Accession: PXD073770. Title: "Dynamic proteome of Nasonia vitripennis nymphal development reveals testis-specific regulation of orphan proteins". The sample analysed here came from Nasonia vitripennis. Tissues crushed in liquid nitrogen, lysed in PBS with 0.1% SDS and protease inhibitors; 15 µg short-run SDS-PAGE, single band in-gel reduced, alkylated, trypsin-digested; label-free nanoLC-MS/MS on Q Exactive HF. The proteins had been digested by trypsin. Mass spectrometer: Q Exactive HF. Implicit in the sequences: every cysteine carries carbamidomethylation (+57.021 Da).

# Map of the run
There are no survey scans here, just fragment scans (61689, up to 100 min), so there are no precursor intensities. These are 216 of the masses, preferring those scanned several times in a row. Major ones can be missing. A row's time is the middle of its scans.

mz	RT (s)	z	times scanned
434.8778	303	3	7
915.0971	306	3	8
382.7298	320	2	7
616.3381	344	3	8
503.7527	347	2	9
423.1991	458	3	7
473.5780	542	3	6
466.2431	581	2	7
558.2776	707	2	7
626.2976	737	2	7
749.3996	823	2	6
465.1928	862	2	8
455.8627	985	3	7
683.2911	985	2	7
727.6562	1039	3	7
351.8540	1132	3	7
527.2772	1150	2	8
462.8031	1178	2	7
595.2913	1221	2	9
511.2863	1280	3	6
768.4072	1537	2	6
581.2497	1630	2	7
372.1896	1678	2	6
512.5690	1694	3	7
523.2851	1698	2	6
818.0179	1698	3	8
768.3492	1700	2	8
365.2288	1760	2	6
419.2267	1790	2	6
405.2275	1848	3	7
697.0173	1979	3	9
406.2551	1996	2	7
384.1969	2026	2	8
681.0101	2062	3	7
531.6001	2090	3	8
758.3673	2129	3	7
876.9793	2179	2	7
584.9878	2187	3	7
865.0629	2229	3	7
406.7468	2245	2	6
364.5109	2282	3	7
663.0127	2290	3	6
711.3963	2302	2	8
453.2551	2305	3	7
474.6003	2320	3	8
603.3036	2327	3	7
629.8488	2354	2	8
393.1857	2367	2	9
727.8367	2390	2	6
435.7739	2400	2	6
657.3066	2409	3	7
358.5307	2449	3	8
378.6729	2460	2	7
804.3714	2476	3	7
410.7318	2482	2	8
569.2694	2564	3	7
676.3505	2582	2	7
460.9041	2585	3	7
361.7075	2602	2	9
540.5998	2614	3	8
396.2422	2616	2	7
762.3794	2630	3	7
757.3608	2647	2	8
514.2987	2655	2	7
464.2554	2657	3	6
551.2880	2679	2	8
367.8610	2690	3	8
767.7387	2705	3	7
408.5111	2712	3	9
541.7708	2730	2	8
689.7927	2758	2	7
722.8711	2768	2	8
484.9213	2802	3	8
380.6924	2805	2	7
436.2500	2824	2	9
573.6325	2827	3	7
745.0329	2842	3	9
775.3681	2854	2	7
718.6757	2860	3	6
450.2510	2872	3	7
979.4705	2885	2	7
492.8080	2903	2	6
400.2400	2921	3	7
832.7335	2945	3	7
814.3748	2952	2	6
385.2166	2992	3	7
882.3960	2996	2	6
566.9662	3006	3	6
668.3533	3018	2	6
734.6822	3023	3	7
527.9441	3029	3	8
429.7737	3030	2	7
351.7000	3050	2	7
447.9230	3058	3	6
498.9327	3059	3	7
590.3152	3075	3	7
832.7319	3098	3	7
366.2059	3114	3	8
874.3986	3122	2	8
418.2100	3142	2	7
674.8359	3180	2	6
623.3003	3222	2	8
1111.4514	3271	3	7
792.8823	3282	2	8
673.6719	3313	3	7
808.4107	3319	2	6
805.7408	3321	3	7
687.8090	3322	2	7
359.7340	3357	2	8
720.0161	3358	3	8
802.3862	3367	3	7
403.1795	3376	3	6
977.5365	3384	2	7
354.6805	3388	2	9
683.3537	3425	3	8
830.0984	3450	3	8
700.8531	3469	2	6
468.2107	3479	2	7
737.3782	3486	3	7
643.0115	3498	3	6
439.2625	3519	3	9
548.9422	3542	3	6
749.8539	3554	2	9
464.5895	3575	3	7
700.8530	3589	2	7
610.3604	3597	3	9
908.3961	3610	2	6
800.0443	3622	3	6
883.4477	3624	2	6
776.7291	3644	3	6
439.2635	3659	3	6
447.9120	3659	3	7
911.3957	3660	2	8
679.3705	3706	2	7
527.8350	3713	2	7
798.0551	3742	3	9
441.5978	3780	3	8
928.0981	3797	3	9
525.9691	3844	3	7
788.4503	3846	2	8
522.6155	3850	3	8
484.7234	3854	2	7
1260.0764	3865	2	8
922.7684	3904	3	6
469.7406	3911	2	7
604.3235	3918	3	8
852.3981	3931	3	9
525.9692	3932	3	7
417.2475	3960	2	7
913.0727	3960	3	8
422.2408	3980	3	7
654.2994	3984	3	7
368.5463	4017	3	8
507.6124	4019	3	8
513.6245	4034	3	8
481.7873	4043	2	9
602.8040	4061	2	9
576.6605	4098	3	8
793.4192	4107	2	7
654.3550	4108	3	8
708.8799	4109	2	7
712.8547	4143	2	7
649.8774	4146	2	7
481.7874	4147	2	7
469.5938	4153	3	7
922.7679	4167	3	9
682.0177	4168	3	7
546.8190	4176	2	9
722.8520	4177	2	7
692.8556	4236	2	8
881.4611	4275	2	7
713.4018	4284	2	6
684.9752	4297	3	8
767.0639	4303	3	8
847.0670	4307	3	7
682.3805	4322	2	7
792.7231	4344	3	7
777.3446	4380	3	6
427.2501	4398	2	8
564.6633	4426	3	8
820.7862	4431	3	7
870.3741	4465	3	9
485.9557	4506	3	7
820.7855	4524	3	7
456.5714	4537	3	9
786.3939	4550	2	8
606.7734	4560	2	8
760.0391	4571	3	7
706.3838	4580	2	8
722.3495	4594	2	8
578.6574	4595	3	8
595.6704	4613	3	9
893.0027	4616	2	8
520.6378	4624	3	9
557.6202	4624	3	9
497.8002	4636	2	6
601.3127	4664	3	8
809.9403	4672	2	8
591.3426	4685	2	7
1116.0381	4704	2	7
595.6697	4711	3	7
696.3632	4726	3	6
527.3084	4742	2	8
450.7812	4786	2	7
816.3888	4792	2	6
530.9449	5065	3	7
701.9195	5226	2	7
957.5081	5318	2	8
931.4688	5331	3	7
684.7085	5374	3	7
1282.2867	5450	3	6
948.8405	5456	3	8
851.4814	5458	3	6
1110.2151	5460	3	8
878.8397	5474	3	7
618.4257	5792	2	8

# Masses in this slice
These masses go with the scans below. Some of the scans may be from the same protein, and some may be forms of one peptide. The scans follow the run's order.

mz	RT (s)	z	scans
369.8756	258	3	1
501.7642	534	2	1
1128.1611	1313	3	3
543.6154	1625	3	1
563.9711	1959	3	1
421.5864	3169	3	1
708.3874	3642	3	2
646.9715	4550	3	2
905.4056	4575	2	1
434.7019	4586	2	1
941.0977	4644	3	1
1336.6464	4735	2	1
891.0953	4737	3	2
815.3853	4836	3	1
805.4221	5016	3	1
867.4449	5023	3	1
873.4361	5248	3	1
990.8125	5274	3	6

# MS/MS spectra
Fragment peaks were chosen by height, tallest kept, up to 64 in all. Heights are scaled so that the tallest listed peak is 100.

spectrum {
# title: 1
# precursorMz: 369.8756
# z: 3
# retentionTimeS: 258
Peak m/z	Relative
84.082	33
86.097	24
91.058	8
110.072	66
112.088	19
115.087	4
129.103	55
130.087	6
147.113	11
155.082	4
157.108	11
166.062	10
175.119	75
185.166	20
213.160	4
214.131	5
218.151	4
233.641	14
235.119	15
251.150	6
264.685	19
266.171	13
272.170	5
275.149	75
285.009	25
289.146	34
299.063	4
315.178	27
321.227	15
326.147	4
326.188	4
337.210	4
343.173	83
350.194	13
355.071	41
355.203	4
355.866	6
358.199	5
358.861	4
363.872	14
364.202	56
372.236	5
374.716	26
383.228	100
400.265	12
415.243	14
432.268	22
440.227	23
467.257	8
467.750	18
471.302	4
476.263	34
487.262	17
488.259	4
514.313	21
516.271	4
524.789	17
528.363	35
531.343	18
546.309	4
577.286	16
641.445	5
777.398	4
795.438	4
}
Call: RGEPHVTRR
Match confidence: almost certain, 99%
From: Serine/threonine-protein phosphatase (A0A7M7G7M9)
Fragment matches: imm(H) = 110.072, imm(R-NH3) = 112.088, y1-H2O = 157.108, y1 = 175.119, b2 = 214.131, int. PH = 235.119, y4^2 = 266.171, b5^2 = 289.146, a3 = 315.178, b3-NH3 = 326.147, y5-NH3^2 = 326.188, b3 = 343.173, prec-H2O^3 = 363.872, prec-NH3^3 = 364.202, y6-NH3^2 = 374.716, y6^2 = 383.228, y3-NH3 = 415.243, y3 = 432.268, b4 = 440.227, b8^2 = 467.257, y8-NH3^2 = 467.750, y8^2 = 476.263, y4-NH3 = 514.313, y4 = 531.343, b5 = 577.286, b7 = 777.398

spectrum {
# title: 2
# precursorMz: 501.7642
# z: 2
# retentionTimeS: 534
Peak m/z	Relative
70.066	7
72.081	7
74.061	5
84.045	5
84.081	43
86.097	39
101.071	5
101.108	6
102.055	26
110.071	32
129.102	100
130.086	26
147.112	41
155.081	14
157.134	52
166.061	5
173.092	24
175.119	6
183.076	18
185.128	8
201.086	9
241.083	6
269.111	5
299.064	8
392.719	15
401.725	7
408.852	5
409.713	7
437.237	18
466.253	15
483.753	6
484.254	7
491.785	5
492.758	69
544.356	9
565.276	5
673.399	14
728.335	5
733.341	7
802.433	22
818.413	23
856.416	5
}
Call: EAEEQRLK
Match confidence: highly likely, 90%
From: Ensconsin (A0A7M7R2H0)
Fragment matches: imm(E-H2O) = 84.045, imm(K-NH3) = 84.081, imm(L/I) = 86.097, imm(Q) = 101.071, imm(K) = 101.108, a1 = 102.055, y1-H2O = 129.102, y1-NH3 = 130.086, y1 = 147.112, a2 = 173.092, b2-H2O = 183.076, b2 = 201.086, y6-H2O^2 = 392.719, y6^2 = 401.725, y7^2 = 437.237, prec-H2O^2 = 492.758, y4 = 544.356, y5 = 673.399, y6 = 802.433, b7 = 856.416

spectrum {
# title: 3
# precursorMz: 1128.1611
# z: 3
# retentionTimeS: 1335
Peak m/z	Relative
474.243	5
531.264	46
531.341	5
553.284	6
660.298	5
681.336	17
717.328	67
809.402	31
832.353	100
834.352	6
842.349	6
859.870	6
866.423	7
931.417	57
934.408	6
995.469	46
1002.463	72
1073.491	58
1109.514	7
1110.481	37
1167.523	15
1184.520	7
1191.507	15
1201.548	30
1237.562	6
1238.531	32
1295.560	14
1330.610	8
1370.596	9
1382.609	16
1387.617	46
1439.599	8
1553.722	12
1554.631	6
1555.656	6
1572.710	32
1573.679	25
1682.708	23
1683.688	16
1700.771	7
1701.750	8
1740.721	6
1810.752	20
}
Call: no reliable match

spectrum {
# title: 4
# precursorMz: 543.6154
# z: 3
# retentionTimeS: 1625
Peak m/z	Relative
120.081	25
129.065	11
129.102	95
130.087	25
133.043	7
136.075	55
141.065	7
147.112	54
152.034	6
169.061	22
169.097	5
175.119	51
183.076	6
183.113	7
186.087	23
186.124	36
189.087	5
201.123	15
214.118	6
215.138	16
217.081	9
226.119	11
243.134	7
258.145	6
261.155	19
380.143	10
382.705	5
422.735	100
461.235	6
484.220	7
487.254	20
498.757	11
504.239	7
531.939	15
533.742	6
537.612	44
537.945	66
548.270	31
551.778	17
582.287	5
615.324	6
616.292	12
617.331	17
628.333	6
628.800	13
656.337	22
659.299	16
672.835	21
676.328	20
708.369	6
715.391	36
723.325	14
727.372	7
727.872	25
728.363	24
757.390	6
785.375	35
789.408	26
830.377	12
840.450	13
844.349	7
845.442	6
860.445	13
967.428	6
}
Call: QRLEEEARLEAER
Match confidence: almost certain, 99%
From: Ensconsin (A0A7M7R2H0)
Fragment matches: y1 = 175.119, y7^2 = 422.735, y8^2 = 487.254, y4 = 504.239, prec-H2O^3 = 537.612, prec-NH3^3 = 537.945, y9^2 = 551.778, y10^2 = 616.292, y5 = 617.331, b5 = 656.337, y11^2 = 672.835, b12^2 = 727.872, b6 = 785.375

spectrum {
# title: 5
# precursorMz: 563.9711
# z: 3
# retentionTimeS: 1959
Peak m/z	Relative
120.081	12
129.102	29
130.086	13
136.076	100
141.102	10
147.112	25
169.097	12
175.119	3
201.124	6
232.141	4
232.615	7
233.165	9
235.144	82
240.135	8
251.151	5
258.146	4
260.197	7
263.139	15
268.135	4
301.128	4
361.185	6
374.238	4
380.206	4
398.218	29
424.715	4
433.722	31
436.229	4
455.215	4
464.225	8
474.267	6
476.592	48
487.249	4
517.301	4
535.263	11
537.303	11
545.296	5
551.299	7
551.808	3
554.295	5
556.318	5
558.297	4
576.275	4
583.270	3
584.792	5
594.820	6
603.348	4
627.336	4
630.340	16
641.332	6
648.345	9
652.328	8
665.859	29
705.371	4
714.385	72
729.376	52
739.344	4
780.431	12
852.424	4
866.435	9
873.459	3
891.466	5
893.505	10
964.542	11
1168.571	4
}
Call: YVPAASHAIKDYNIK
Match confidence: almost certain, 99%
From: Carboxypeptidase (100119114, A0A7M7LNG0)
Fragment matches: y1-H2O = 129.102, y1-NH3 = 130.086, imm(Y) = 136.076, int. PA-CO = 141.102, y1 = 147.112, int. PA = 169.097, a2 = 235.144, int. PAA = 240.135, y2 = 260.197, b2 = 263.139, y3 = 374.238, int. PAASH = 464.225, y8-NH3^2 = 474.267, y13^3 = 476.592, int. PAASHA = 535.263, y4 = 537.303, y9^2 = 551.299, prec-NH3^3 = 558.297, y10^2 = 594.820, y11^2 = 630.340, y5 = 652.328, y12^2 = 665.859, y13-H2O^2 = 705.371, y13^2 = 714.385, y6 = 780.431, y7 = 893.505, y8 = 964.542

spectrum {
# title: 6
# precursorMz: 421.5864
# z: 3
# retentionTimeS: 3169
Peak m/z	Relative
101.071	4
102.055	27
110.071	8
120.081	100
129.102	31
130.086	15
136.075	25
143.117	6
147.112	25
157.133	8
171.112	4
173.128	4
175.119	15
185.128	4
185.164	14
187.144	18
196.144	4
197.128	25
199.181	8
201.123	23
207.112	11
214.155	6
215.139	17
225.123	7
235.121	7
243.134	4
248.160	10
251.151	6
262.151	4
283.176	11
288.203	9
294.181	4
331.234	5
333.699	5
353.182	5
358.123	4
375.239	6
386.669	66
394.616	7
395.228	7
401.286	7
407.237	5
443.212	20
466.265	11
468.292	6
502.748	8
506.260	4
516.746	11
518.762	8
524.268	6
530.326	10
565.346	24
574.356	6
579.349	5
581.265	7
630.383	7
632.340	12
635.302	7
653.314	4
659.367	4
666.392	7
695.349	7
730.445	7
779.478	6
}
Call: QLEILTPHLAK
Match confidence: almost certain, 99%
From: Circadian clock-controlled protein (100114918, A0A7M7G8G3)
Fragment matches: a1 = 101.071, imm(E) = 102.055, imm(H) = 110.071, y1-H2O = 129.102, y1-NH3 = 130.086, y1 = 147.112, y2-NH3 = 201.123, a2 = 214.155, b2-NH3 = 225.123, y5^2 = 283.176, y3 = 331.234, y6^2 = 333.699, b3-H2O = 353.182, b4-H2O = 466.265, y4 = 468.292, y5 = 565.346, b5-H2O = 579.349, y6 = 666.392, y7 = 779.478

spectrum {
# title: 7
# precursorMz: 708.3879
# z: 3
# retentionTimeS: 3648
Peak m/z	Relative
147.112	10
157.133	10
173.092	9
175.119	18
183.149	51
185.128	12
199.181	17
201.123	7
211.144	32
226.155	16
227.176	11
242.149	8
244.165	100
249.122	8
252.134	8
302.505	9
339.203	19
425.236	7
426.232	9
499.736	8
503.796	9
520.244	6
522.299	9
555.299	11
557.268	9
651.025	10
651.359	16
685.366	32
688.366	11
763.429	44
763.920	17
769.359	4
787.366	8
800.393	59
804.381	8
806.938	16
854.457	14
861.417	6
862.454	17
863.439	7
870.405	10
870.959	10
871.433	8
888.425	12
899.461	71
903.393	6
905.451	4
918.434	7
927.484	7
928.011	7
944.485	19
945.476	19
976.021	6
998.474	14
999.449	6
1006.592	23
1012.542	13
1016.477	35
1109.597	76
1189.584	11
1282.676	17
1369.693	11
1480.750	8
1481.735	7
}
Call: ATPLQSPGVEHPPVLQLDPK
Match confidence: highly likely, 90%
From: Ensconsin (A0A7M7R2H0)
Fragment matches: y1 = 147.112, b2 = 173.092, y2-H2O = 226.155, a3 = 242.149, y2 = 244.165, b3-H2O = 252.134, int. PLQ = 339.203, int. PLQS = 426.232, y9^2 = 503.796, y18^3 = 651.025, y18^3 13C = 651.359, y15^2 = 806.938, y16-NH3^2 = 862.454, y16^2 = 870.959, y9 = 1006.592
Looks chimeric with: LASYHSQTQPLVDYYALR [z=3] - y1 = 175.119, b2 = 185.128, y4 = 522.299, y5 = 685.366, y6 = 800.393, b8 = 888.425, y7 = 899.461, y8 = 1012.542, b9 = 1016.477, y9 = 1109.597

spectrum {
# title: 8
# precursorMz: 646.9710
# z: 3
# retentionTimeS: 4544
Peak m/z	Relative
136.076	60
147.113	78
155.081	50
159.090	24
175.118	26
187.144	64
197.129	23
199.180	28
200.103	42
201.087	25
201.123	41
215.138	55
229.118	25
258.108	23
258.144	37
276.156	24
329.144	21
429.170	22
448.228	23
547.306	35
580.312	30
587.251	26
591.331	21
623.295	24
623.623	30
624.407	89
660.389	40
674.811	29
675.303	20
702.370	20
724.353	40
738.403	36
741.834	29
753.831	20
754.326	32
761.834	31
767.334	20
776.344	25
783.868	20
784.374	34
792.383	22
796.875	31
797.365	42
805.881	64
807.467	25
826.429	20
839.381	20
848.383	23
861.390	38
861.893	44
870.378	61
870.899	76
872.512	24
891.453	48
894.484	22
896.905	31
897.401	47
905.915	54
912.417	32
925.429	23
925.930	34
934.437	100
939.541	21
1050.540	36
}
Call: unassigned

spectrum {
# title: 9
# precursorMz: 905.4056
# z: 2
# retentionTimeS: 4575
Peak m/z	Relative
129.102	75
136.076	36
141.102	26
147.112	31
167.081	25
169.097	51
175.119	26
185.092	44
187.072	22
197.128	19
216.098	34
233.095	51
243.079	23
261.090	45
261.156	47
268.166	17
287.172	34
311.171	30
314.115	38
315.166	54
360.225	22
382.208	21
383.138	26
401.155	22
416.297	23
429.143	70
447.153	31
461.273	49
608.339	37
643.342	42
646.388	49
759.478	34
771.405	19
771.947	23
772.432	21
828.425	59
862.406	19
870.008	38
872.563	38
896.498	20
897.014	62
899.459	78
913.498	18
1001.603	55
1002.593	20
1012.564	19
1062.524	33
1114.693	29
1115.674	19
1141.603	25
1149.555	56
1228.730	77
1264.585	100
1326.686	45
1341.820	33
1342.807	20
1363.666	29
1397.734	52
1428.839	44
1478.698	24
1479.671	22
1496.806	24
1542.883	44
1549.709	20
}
Call: EMADVDSYAGYFTVNK
Match confidence: almost certain, 99%
From: Carboxypeptidase (100119114, A0A7M7LNG0)
Fragment matches: y1-H2O = 129.102, imm(Y) = 136.076, y1 = 147.112, a2 = 233.095, b2-H2O = 243.079, b2 = 261.090, y2 = 261.156, b3-H2O = 314.115, y3 = 360.225, b4-H2O = 429.143, b4 = 447.153, y4 = 461.273, y5 = 608.339, y6 = 771.405, y7 = 828.425, y8 = 899.459, y9 = 1062.524, y10 = 1149.555, y11 = 1264.585, y12 = 1363.666, y14 = 1549.709
Looks chimeric with: SAGVVAGQEVAAVVAEEPK [z=2] - b3 = 216.098, b4 = 315.166, y9 = 913.498, y10 = 1012.564, y11 = 1141.603, y13 = 1326.686, y14 = 1397.734

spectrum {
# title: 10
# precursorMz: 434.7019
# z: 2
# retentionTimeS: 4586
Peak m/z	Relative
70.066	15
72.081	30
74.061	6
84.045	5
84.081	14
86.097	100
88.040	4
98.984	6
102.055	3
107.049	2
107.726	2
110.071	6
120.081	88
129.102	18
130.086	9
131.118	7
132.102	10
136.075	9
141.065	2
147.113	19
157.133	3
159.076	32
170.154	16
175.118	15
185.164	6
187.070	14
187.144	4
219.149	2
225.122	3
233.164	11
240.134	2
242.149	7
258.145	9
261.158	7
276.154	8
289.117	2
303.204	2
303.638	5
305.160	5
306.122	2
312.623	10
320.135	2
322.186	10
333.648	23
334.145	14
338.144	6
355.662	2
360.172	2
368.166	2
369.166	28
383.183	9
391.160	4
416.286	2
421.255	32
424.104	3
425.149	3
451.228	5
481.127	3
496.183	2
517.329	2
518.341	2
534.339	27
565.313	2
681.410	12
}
Call: unassigned

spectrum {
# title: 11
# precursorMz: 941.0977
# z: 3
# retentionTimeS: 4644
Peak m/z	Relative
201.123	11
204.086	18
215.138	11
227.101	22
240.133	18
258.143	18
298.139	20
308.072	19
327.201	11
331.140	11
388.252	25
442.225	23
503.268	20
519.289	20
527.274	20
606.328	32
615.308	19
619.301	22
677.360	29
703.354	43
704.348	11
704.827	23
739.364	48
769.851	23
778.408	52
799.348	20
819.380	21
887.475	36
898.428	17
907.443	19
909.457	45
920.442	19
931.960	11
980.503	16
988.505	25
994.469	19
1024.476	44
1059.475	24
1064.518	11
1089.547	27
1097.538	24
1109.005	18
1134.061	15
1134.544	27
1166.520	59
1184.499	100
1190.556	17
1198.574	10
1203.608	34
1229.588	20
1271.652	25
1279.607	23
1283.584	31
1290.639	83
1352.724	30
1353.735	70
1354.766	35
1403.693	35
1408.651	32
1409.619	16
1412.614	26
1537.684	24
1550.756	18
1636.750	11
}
Call: KSPEPEAPASGDLEEVCDMTASMIQK isolated at M+1
Match confidence: almost certain, 99%
From: Ensconsin (A0A7M7R2H0)
Fragment matches: int. PE = 227.101, int. APA = 240.133, y2-NH3 = 258.143, int. PEA = 298.139, y3 = 388.252, b4 = 442.225, y4 = 519.289, y5 = 606.328, y6 = 677.360, b14^2 = 704.827, b7 = 739.364, y7 = 778.408, b8-NH3 = 819.380, b9 = 907.443, y8 = 909.457, b10 = 994.469, y9 = 1024.476, b12 = 1166.520, y10 = 1184.499, b13 = 1279.607, y11 = 1283.584, b14 = 1408.651, y12 = 1412.614, b15 = 1537.684, b16 = 1636.750

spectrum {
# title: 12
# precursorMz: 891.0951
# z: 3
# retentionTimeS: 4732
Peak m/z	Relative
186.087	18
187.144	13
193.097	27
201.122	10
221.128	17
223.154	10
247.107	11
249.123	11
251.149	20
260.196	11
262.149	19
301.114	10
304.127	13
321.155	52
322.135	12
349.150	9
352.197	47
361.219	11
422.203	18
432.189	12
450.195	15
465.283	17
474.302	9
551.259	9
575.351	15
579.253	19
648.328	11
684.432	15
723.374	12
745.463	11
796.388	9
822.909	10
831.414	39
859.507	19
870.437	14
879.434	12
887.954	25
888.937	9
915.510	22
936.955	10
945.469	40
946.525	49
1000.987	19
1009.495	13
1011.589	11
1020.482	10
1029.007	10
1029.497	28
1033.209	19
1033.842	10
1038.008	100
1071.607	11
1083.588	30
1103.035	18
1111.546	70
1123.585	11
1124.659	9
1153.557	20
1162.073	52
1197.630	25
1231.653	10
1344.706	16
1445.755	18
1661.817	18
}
Call: GAGYTFGQDISETFNHSNGLTLVSR
Match confidence: almost certain, 99%
From: Serine/threonine-protein phosphatase (A0A7M7G7M9)
Fragment matches: b3 = 186.087, int. IS = 201.122, int. TF-CO = 221.128, int. TF = 249.123, y2 = 262.149, int. GQD = 301.114, a4 = 321.155, b4 = 349.150, y3 = 361.219, a5 = 422.203, b5-H2O = 432.189, b5 = 450.195, y4 = 474.302, y5 = 575.351, b6-H2O = 579.253, y13^2 = 723.374, y7 = 745.463, y15-NH3^2 = 822.909, y15^2 = 831.414, y8 = 859.507, y16-NH3^2 = 879.434, y16^2 = 887.954, y17-NH3^2 = 936.955, y17^2 = 945.469, y9 = 946.525, y18-NH3^2 = 1000.987, y18^2 = 1009.495, y19-H2O^2 = 1029.007, y19-NH3^2 = 1029.497, y19^2 = 1038.008, y10 = 1083.588, y20-NH3^2 = 1103.035, y20^2 = 1111.546, y21-NH3^2 = 1153.557, y21^2 = 1162.073, y11 = 1197.630, y12 = 1344.706, y13 = 1445.755, y15 = 1661.817

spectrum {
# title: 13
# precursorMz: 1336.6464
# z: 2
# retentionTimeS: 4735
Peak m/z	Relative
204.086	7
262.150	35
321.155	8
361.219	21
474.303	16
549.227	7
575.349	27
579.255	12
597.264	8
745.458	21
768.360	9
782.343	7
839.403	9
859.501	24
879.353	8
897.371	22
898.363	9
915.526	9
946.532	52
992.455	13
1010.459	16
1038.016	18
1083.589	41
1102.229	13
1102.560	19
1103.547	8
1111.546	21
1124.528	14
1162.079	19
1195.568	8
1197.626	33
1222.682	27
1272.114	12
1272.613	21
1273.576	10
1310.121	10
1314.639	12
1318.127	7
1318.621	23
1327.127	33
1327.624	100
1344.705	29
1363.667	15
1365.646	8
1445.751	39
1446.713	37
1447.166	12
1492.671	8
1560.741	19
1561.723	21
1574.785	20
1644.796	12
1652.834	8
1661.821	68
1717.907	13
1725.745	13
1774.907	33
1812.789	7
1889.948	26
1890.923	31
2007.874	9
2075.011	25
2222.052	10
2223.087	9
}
Call: GAGYTFGQDISETFNHSNGLTLVSR isolated at M+1
Match confidence: almost certain, 99%
From: Serine/threonine-protein phosphatase (A0A7M7G7M9)
Fragment matches: y2 = 262.150, y3 = 361.219, y4 = 474.303, y5 = 575.349, b6-H2O = 579.255, b6 = 597.264, y7 = 745.458, b8 = 782.343, y8 = 859.501, b9-H2O = 879.353, b9 = 897.371, y9 = 946.532, b10-H2O = 992.455, b10 = 1010.459, y19^2 = 1038.016, y10 = 1083.589, y20^2 = 1111.546, y21^2 = 1162.079, y11 = 1197.626, y23^2 = 1272.114, y23^2 13C = 1272.613, prec-H2O^2 = 1327.127, prec-NH3^2 = 1327.624, y12 = 1344.705, y13 = 1445.751, y14 = 1574.785, y15-NH3 = 1644.796, y15 = 1661.821, b16 = 1725.745, y16 = 1774.907, b17 = 1812.789, y17 = 1889.948, y19 = 2075.011, y20 = 2222.052

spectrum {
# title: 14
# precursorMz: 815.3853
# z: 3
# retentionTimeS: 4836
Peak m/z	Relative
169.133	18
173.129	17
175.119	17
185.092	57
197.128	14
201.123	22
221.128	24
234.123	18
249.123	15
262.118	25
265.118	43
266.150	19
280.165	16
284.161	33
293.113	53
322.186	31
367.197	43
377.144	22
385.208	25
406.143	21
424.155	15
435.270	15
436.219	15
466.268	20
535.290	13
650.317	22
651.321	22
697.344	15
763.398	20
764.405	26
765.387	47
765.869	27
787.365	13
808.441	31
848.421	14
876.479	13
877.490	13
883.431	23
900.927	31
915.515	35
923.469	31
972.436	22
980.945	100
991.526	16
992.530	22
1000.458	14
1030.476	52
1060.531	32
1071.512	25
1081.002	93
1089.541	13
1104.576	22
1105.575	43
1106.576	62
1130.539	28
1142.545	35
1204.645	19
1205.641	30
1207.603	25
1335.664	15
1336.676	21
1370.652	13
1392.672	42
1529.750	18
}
Call: SPVTVCGDVHGQFHDLMELFR
Match confidence: almost certain, 99%
From: Serine/threonine-protein phosphatase (A0A7M7G7M9)
Fragment matches: int. PV-CO = 169.133, int. VT-CO = 173.129, y1 = 175.119, b2 = 185.092, int. PV = 197.128, int. VT = 201.123, b3-H2O = 266.150, b3 = 284.161, y2 = 322.186, b4-H2O = 367.197, b4 = 385.208, y3 = 435.270, b5-H2O = 466.268, y6 = 808.441, y15^2 = 900.927, y7 = 923.469, y16-NH3^2 = 972.436, y16^2 = 980.945, y17^2 = 1030.476, y8 = 1060.531, y18^2 = 1081.002, y19^2 = 1130.539, y9 = 1207.603, y10 = 1335.664, y10 13C = 1336.676, y11 = 1392.672, y12 = 1529.750

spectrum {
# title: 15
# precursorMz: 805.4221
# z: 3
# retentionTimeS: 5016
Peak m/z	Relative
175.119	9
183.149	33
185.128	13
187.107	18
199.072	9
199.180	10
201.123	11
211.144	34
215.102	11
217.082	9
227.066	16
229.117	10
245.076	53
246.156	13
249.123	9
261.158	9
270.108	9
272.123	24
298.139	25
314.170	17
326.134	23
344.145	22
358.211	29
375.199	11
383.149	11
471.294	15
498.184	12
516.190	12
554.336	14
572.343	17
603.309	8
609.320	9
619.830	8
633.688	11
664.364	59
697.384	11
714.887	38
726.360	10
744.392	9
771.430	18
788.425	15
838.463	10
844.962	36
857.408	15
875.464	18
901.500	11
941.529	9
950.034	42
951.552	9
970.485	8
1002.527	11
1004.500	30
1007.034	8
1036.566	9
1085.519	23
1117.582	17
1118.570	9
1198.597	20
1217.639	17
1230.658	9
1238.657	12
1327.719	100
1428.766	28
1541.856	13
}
Call: EDVGDPLFLTPLIESGKIDEAR
Match confidence: almost certain, 99%
From: Carboxypeptidase (100119114, A0A7M7LNG0)
Fragment matches: y1 = 175.119, int. PL-CO = 183.149, int. DV-CO = 187.107, int. ID-CO = 201.123, int. PL = 211.144, int. DV = 215.102, a2 = 217.082, b2-H2O = 227.066, int. ID = 229.117, b2 = 245.076, y2 = 246.156, int. LF = 261.158, int. GDP = 270.108, int. DVG = 272.123, b3-H2O = 326.134, b3 = 344.145, int. PLF = 358.211, y3 = 375.199, int. PLFL = 471.294, b5-H2O = 498.184, b5 = 516.190, int. PLFLT = 572.343, y5 = 603.309, y12^2 = 664.364, y13^2 = 714.887, y14^2 = 771.430, y7 = 788.425, y15^2 = 844.962, y8 = 875.464, y16^2 = 901.500, y17^2 = 950.034, y9 = 1004.500, y10 = 1117.582, y11 = 1230.658, y12 = 1327.719, y13 = 1428.766, y14 = 1541.856

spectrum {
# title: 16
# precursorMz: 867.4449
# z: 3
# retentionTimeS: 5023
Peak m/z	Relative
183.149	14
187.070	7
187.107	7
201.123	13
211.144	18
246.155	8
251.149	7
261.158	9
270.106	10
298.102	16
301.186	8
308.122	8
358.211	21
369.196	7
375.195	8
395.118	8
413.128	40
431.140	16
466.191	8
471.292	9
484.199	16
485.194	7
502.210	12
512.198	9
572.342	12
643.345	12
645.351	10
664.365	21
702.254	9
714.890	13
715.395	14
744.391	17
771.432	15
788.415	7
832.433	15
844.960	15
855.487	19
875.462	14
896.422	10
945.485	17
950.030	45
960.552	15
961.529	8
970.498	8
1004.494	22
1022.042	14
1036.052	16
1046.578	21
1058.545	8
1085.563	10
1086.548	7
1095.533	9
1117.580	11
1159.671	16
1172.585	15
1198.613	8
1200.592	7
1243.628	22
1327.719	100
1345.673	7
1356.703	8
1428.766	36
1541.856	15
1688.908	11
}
Relative to scan 15, this peptide measures about 186.07 Da heavier. Shared peaks include scan 15's y12, y12^2, y13, y13^2, y14, y14^2, y15^2 and y17^2. Shifted by that mass: scan 15's b2 to 431.140 (b4 here), b5 to 702.254 (b7 here).
Call: EGEDVGDPLFLTPLIESGKIDEAR
Match confidence: almost certain, 99%
From: Carboxypeptidase (100119114, A0A7M7LNG0)
Fragment matches: int. PL-CO = 183.149, b2 = 187.070, int. PL = 211.144, y2 = 246.155, int. LF = 261.158, int. GDP = 270.106, b3-H2O = 298.102, int. PLF = 358.211, y3 = 375.195, b4-H2O = 413.128, b4 = 431.140, int. PLFL = 471.292, b5-H2O = 512.198, int. PLFLT = 572.342, y12^2 = 664.365, b7 = 702.254, y13^2 = 714.890, y13^2 13C = 715.395, y14^2 = 771.432, y7 = 788.415, y15^2 = 844.960, y8 = 875.462, y17^2 = 950.030, y9 = 1004.494, y19^2 = 1036.052, y10 = 1117.580, y22-H2O^2 = 1198.613, y12 = 1327.719, y13 = 1428.766, y14 = 1541.856, y15 = 1688.908

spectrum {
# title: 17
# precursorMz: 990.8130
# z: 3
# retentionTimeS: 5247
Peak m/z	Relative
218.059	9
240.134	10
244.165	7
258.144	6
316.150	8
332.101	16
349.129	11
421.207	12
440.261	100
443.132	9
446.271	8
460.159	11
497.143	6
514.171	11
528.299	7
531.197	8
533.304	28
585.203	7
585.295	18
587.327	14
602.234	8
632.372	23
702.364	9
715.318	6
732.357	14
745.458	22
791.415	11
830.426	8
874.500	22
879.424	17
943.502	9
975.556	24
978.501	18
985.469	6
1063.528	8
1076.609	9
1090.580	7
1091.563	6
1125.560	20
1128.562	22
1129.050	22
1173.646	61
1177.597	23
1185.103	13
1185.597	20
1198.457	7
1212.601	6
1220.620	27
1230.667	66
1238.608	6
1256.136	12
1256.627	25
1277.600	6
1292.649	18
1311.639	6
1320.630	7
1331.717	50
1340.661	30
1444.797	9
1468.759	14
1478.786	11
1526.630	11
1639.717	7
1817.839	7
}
Call: CGNQAAIMELDDALKYSFLQFDPAPR
Match confidence: almost certain, 99%
From: Serine/threonine-protein phosphatase (A0A7M7G7M9)
Fragment matches: b2 = 218.059, b3 = 332.101, y4 = 440.261, b4-NH3 = 443.132, b4 = 460.159, b5-NH3 = 514.171, b5 = 531.197, b6-NH3 = 585.203, b6 = 602.234, y6 = 702.364, b7 = 715.318, y13^2 = 791.415, y7 = 830.426, y8 = 943.502, y9 = 1090.580, y19^2 = 1128.562, y10 = 1177.597, y20^2 = 1185.103, y20^2 13C = 1185.597, y21^2 = 1220.620, y22^2 = 1256.136, y22^2 13C = 1256.627, y23-NH3^2 = 1311.639, y11 = 1340.661, y12 = 1468.759
Looks chimeric with: EKYPWCEFAEDALTGPTTELVSSLAR [z=3] - b2 = 258.144, b3 = 421.207, y4 = 446.271, y5 = 533.304, y6 = 632.372, y7 = 745.458, y8 = 874.500, y11 = 1173.646, y12 = 1230.667, y13 = 1331.717, y14 = 1444.797, b12 = 1526.630, b13 = 1639.717

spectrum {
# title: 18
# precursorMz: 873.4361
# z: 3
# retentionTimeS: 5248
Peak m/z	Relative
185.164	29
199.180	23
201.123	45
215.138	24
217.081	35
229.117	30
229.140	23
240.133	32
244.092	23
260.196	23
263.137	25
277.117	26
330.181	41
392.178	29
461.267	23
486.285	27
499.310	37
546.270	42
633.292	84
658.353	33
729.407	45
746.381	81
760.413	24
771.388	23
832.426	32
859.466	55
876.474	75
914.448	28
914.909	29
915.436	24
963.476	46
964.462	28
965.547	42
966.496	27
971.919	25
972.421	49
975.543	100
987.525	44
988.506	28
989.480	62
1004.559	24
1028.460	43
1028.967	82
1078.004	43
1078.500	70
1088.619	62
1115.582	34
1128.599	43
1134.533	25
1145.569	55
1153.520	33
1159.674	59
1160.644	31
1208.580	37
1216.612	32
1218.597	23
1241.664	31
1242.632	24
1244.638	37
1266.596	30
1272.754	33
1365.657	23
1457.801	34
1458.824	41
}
Call: AAQDLMTASLISEATQQLISNEQR
Match confidence: highly likely, 90%
From: Ensconsin (A0A7M7R2H0)
Fragment matches: y4 = 546.270, y5 = 633.292, y6 = 746.381, y7 = 859.466, y8 = 987.525, b11 = 1115.582

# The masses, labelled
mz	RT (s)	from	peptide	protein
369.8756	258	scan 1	RGEPHVTRR	Serine/threonine-protein phosphatase (A0A7M7G7M9)
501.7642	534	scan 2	EAEEQRLK	Ensconsin (A0A7M7R2H0)
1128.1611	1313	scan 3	no label	-
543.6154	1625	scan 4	QRLEEEARLEAER	Ensconsin (A0A7M7R2H0)
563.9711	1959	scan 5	YVPAASHAIKDYNIK	Carboxypeptidase (A0A7M7LNG0)
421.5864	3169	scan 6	QLEILTPHLAK	Circadian clock-controlled protein (A0A7M7G8G3)
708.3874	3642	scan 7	ATPLQSPGVEHPPVLQLDPK	Ensconsin (A0A7M7R2H0)
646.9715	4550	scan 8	no label	-
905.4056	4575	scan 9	EMADVDSYAGYFTVNK	Carboxypeptidase (A0A7M7LNG0)
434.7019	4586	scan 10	no label	-
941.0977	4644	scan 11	KSPEPEAPASGDLEEVCDMTASMIQK isolated at M+1	Ensconsin (A0A7M7R2H0)
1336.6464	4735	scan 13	GAGYTFGQDISETFNHSNGLTLVSR isolated at M+1	Serine/threonine-protein phosphatase (A0A7M7G7M9)
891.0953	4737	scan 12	GAGYTFGQDISETFNHSNGLTLVSR	Serine/threonine-protein phosphatase (A0A7M7G7M9)
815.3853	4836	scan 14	SPVTVCGDVHGQFHDLMELFR	Serine/threonine-protein phosphatase (A0A7M7G7M9)
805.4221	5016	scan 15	EDVGDPLFLTPLIESGKIDEAR	Carboxypeptidase (A0A7M7LNG0)
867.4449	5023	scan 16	EGEDVGDPLFLTPLIESGKIDEAR	Carboxypeptidase (A0A7M7LNG0)
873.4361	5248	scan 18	AAQDLMTASLISEATQQLISNEQR	Ensconsin (A0A7M7R2H0)
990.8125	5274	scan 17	CGNQAAIMELDDALKYSFLQFDPAPR	Serine/threonine-protein phosphatase (A0A7M7G7M9)

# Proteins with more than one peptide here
- Scans 1, 12, 13, 14 and 17: 4 peptides of Serine/threonine-protein phosphatase (A0A7M7G7M9). These scans cover residues 50-70, 215-239 and 269-303 of its 309 residues.
- Scans 2, 4, 7, 11 and 18: 5 peptides of Ensconsin (A0A7M7R2H0). These scans cover residues 871-890, 978-1003, 1036-1048, 1072-1079 and 1186-1209 of its 1366 residues.
- Scans 5, 9, 15 and 16: 4 peptides of Carboxypeptidase (100119114, A0A7M7LNG0). These scans cover residues 34-57, 66-81 and 208-222 of its 467 residues.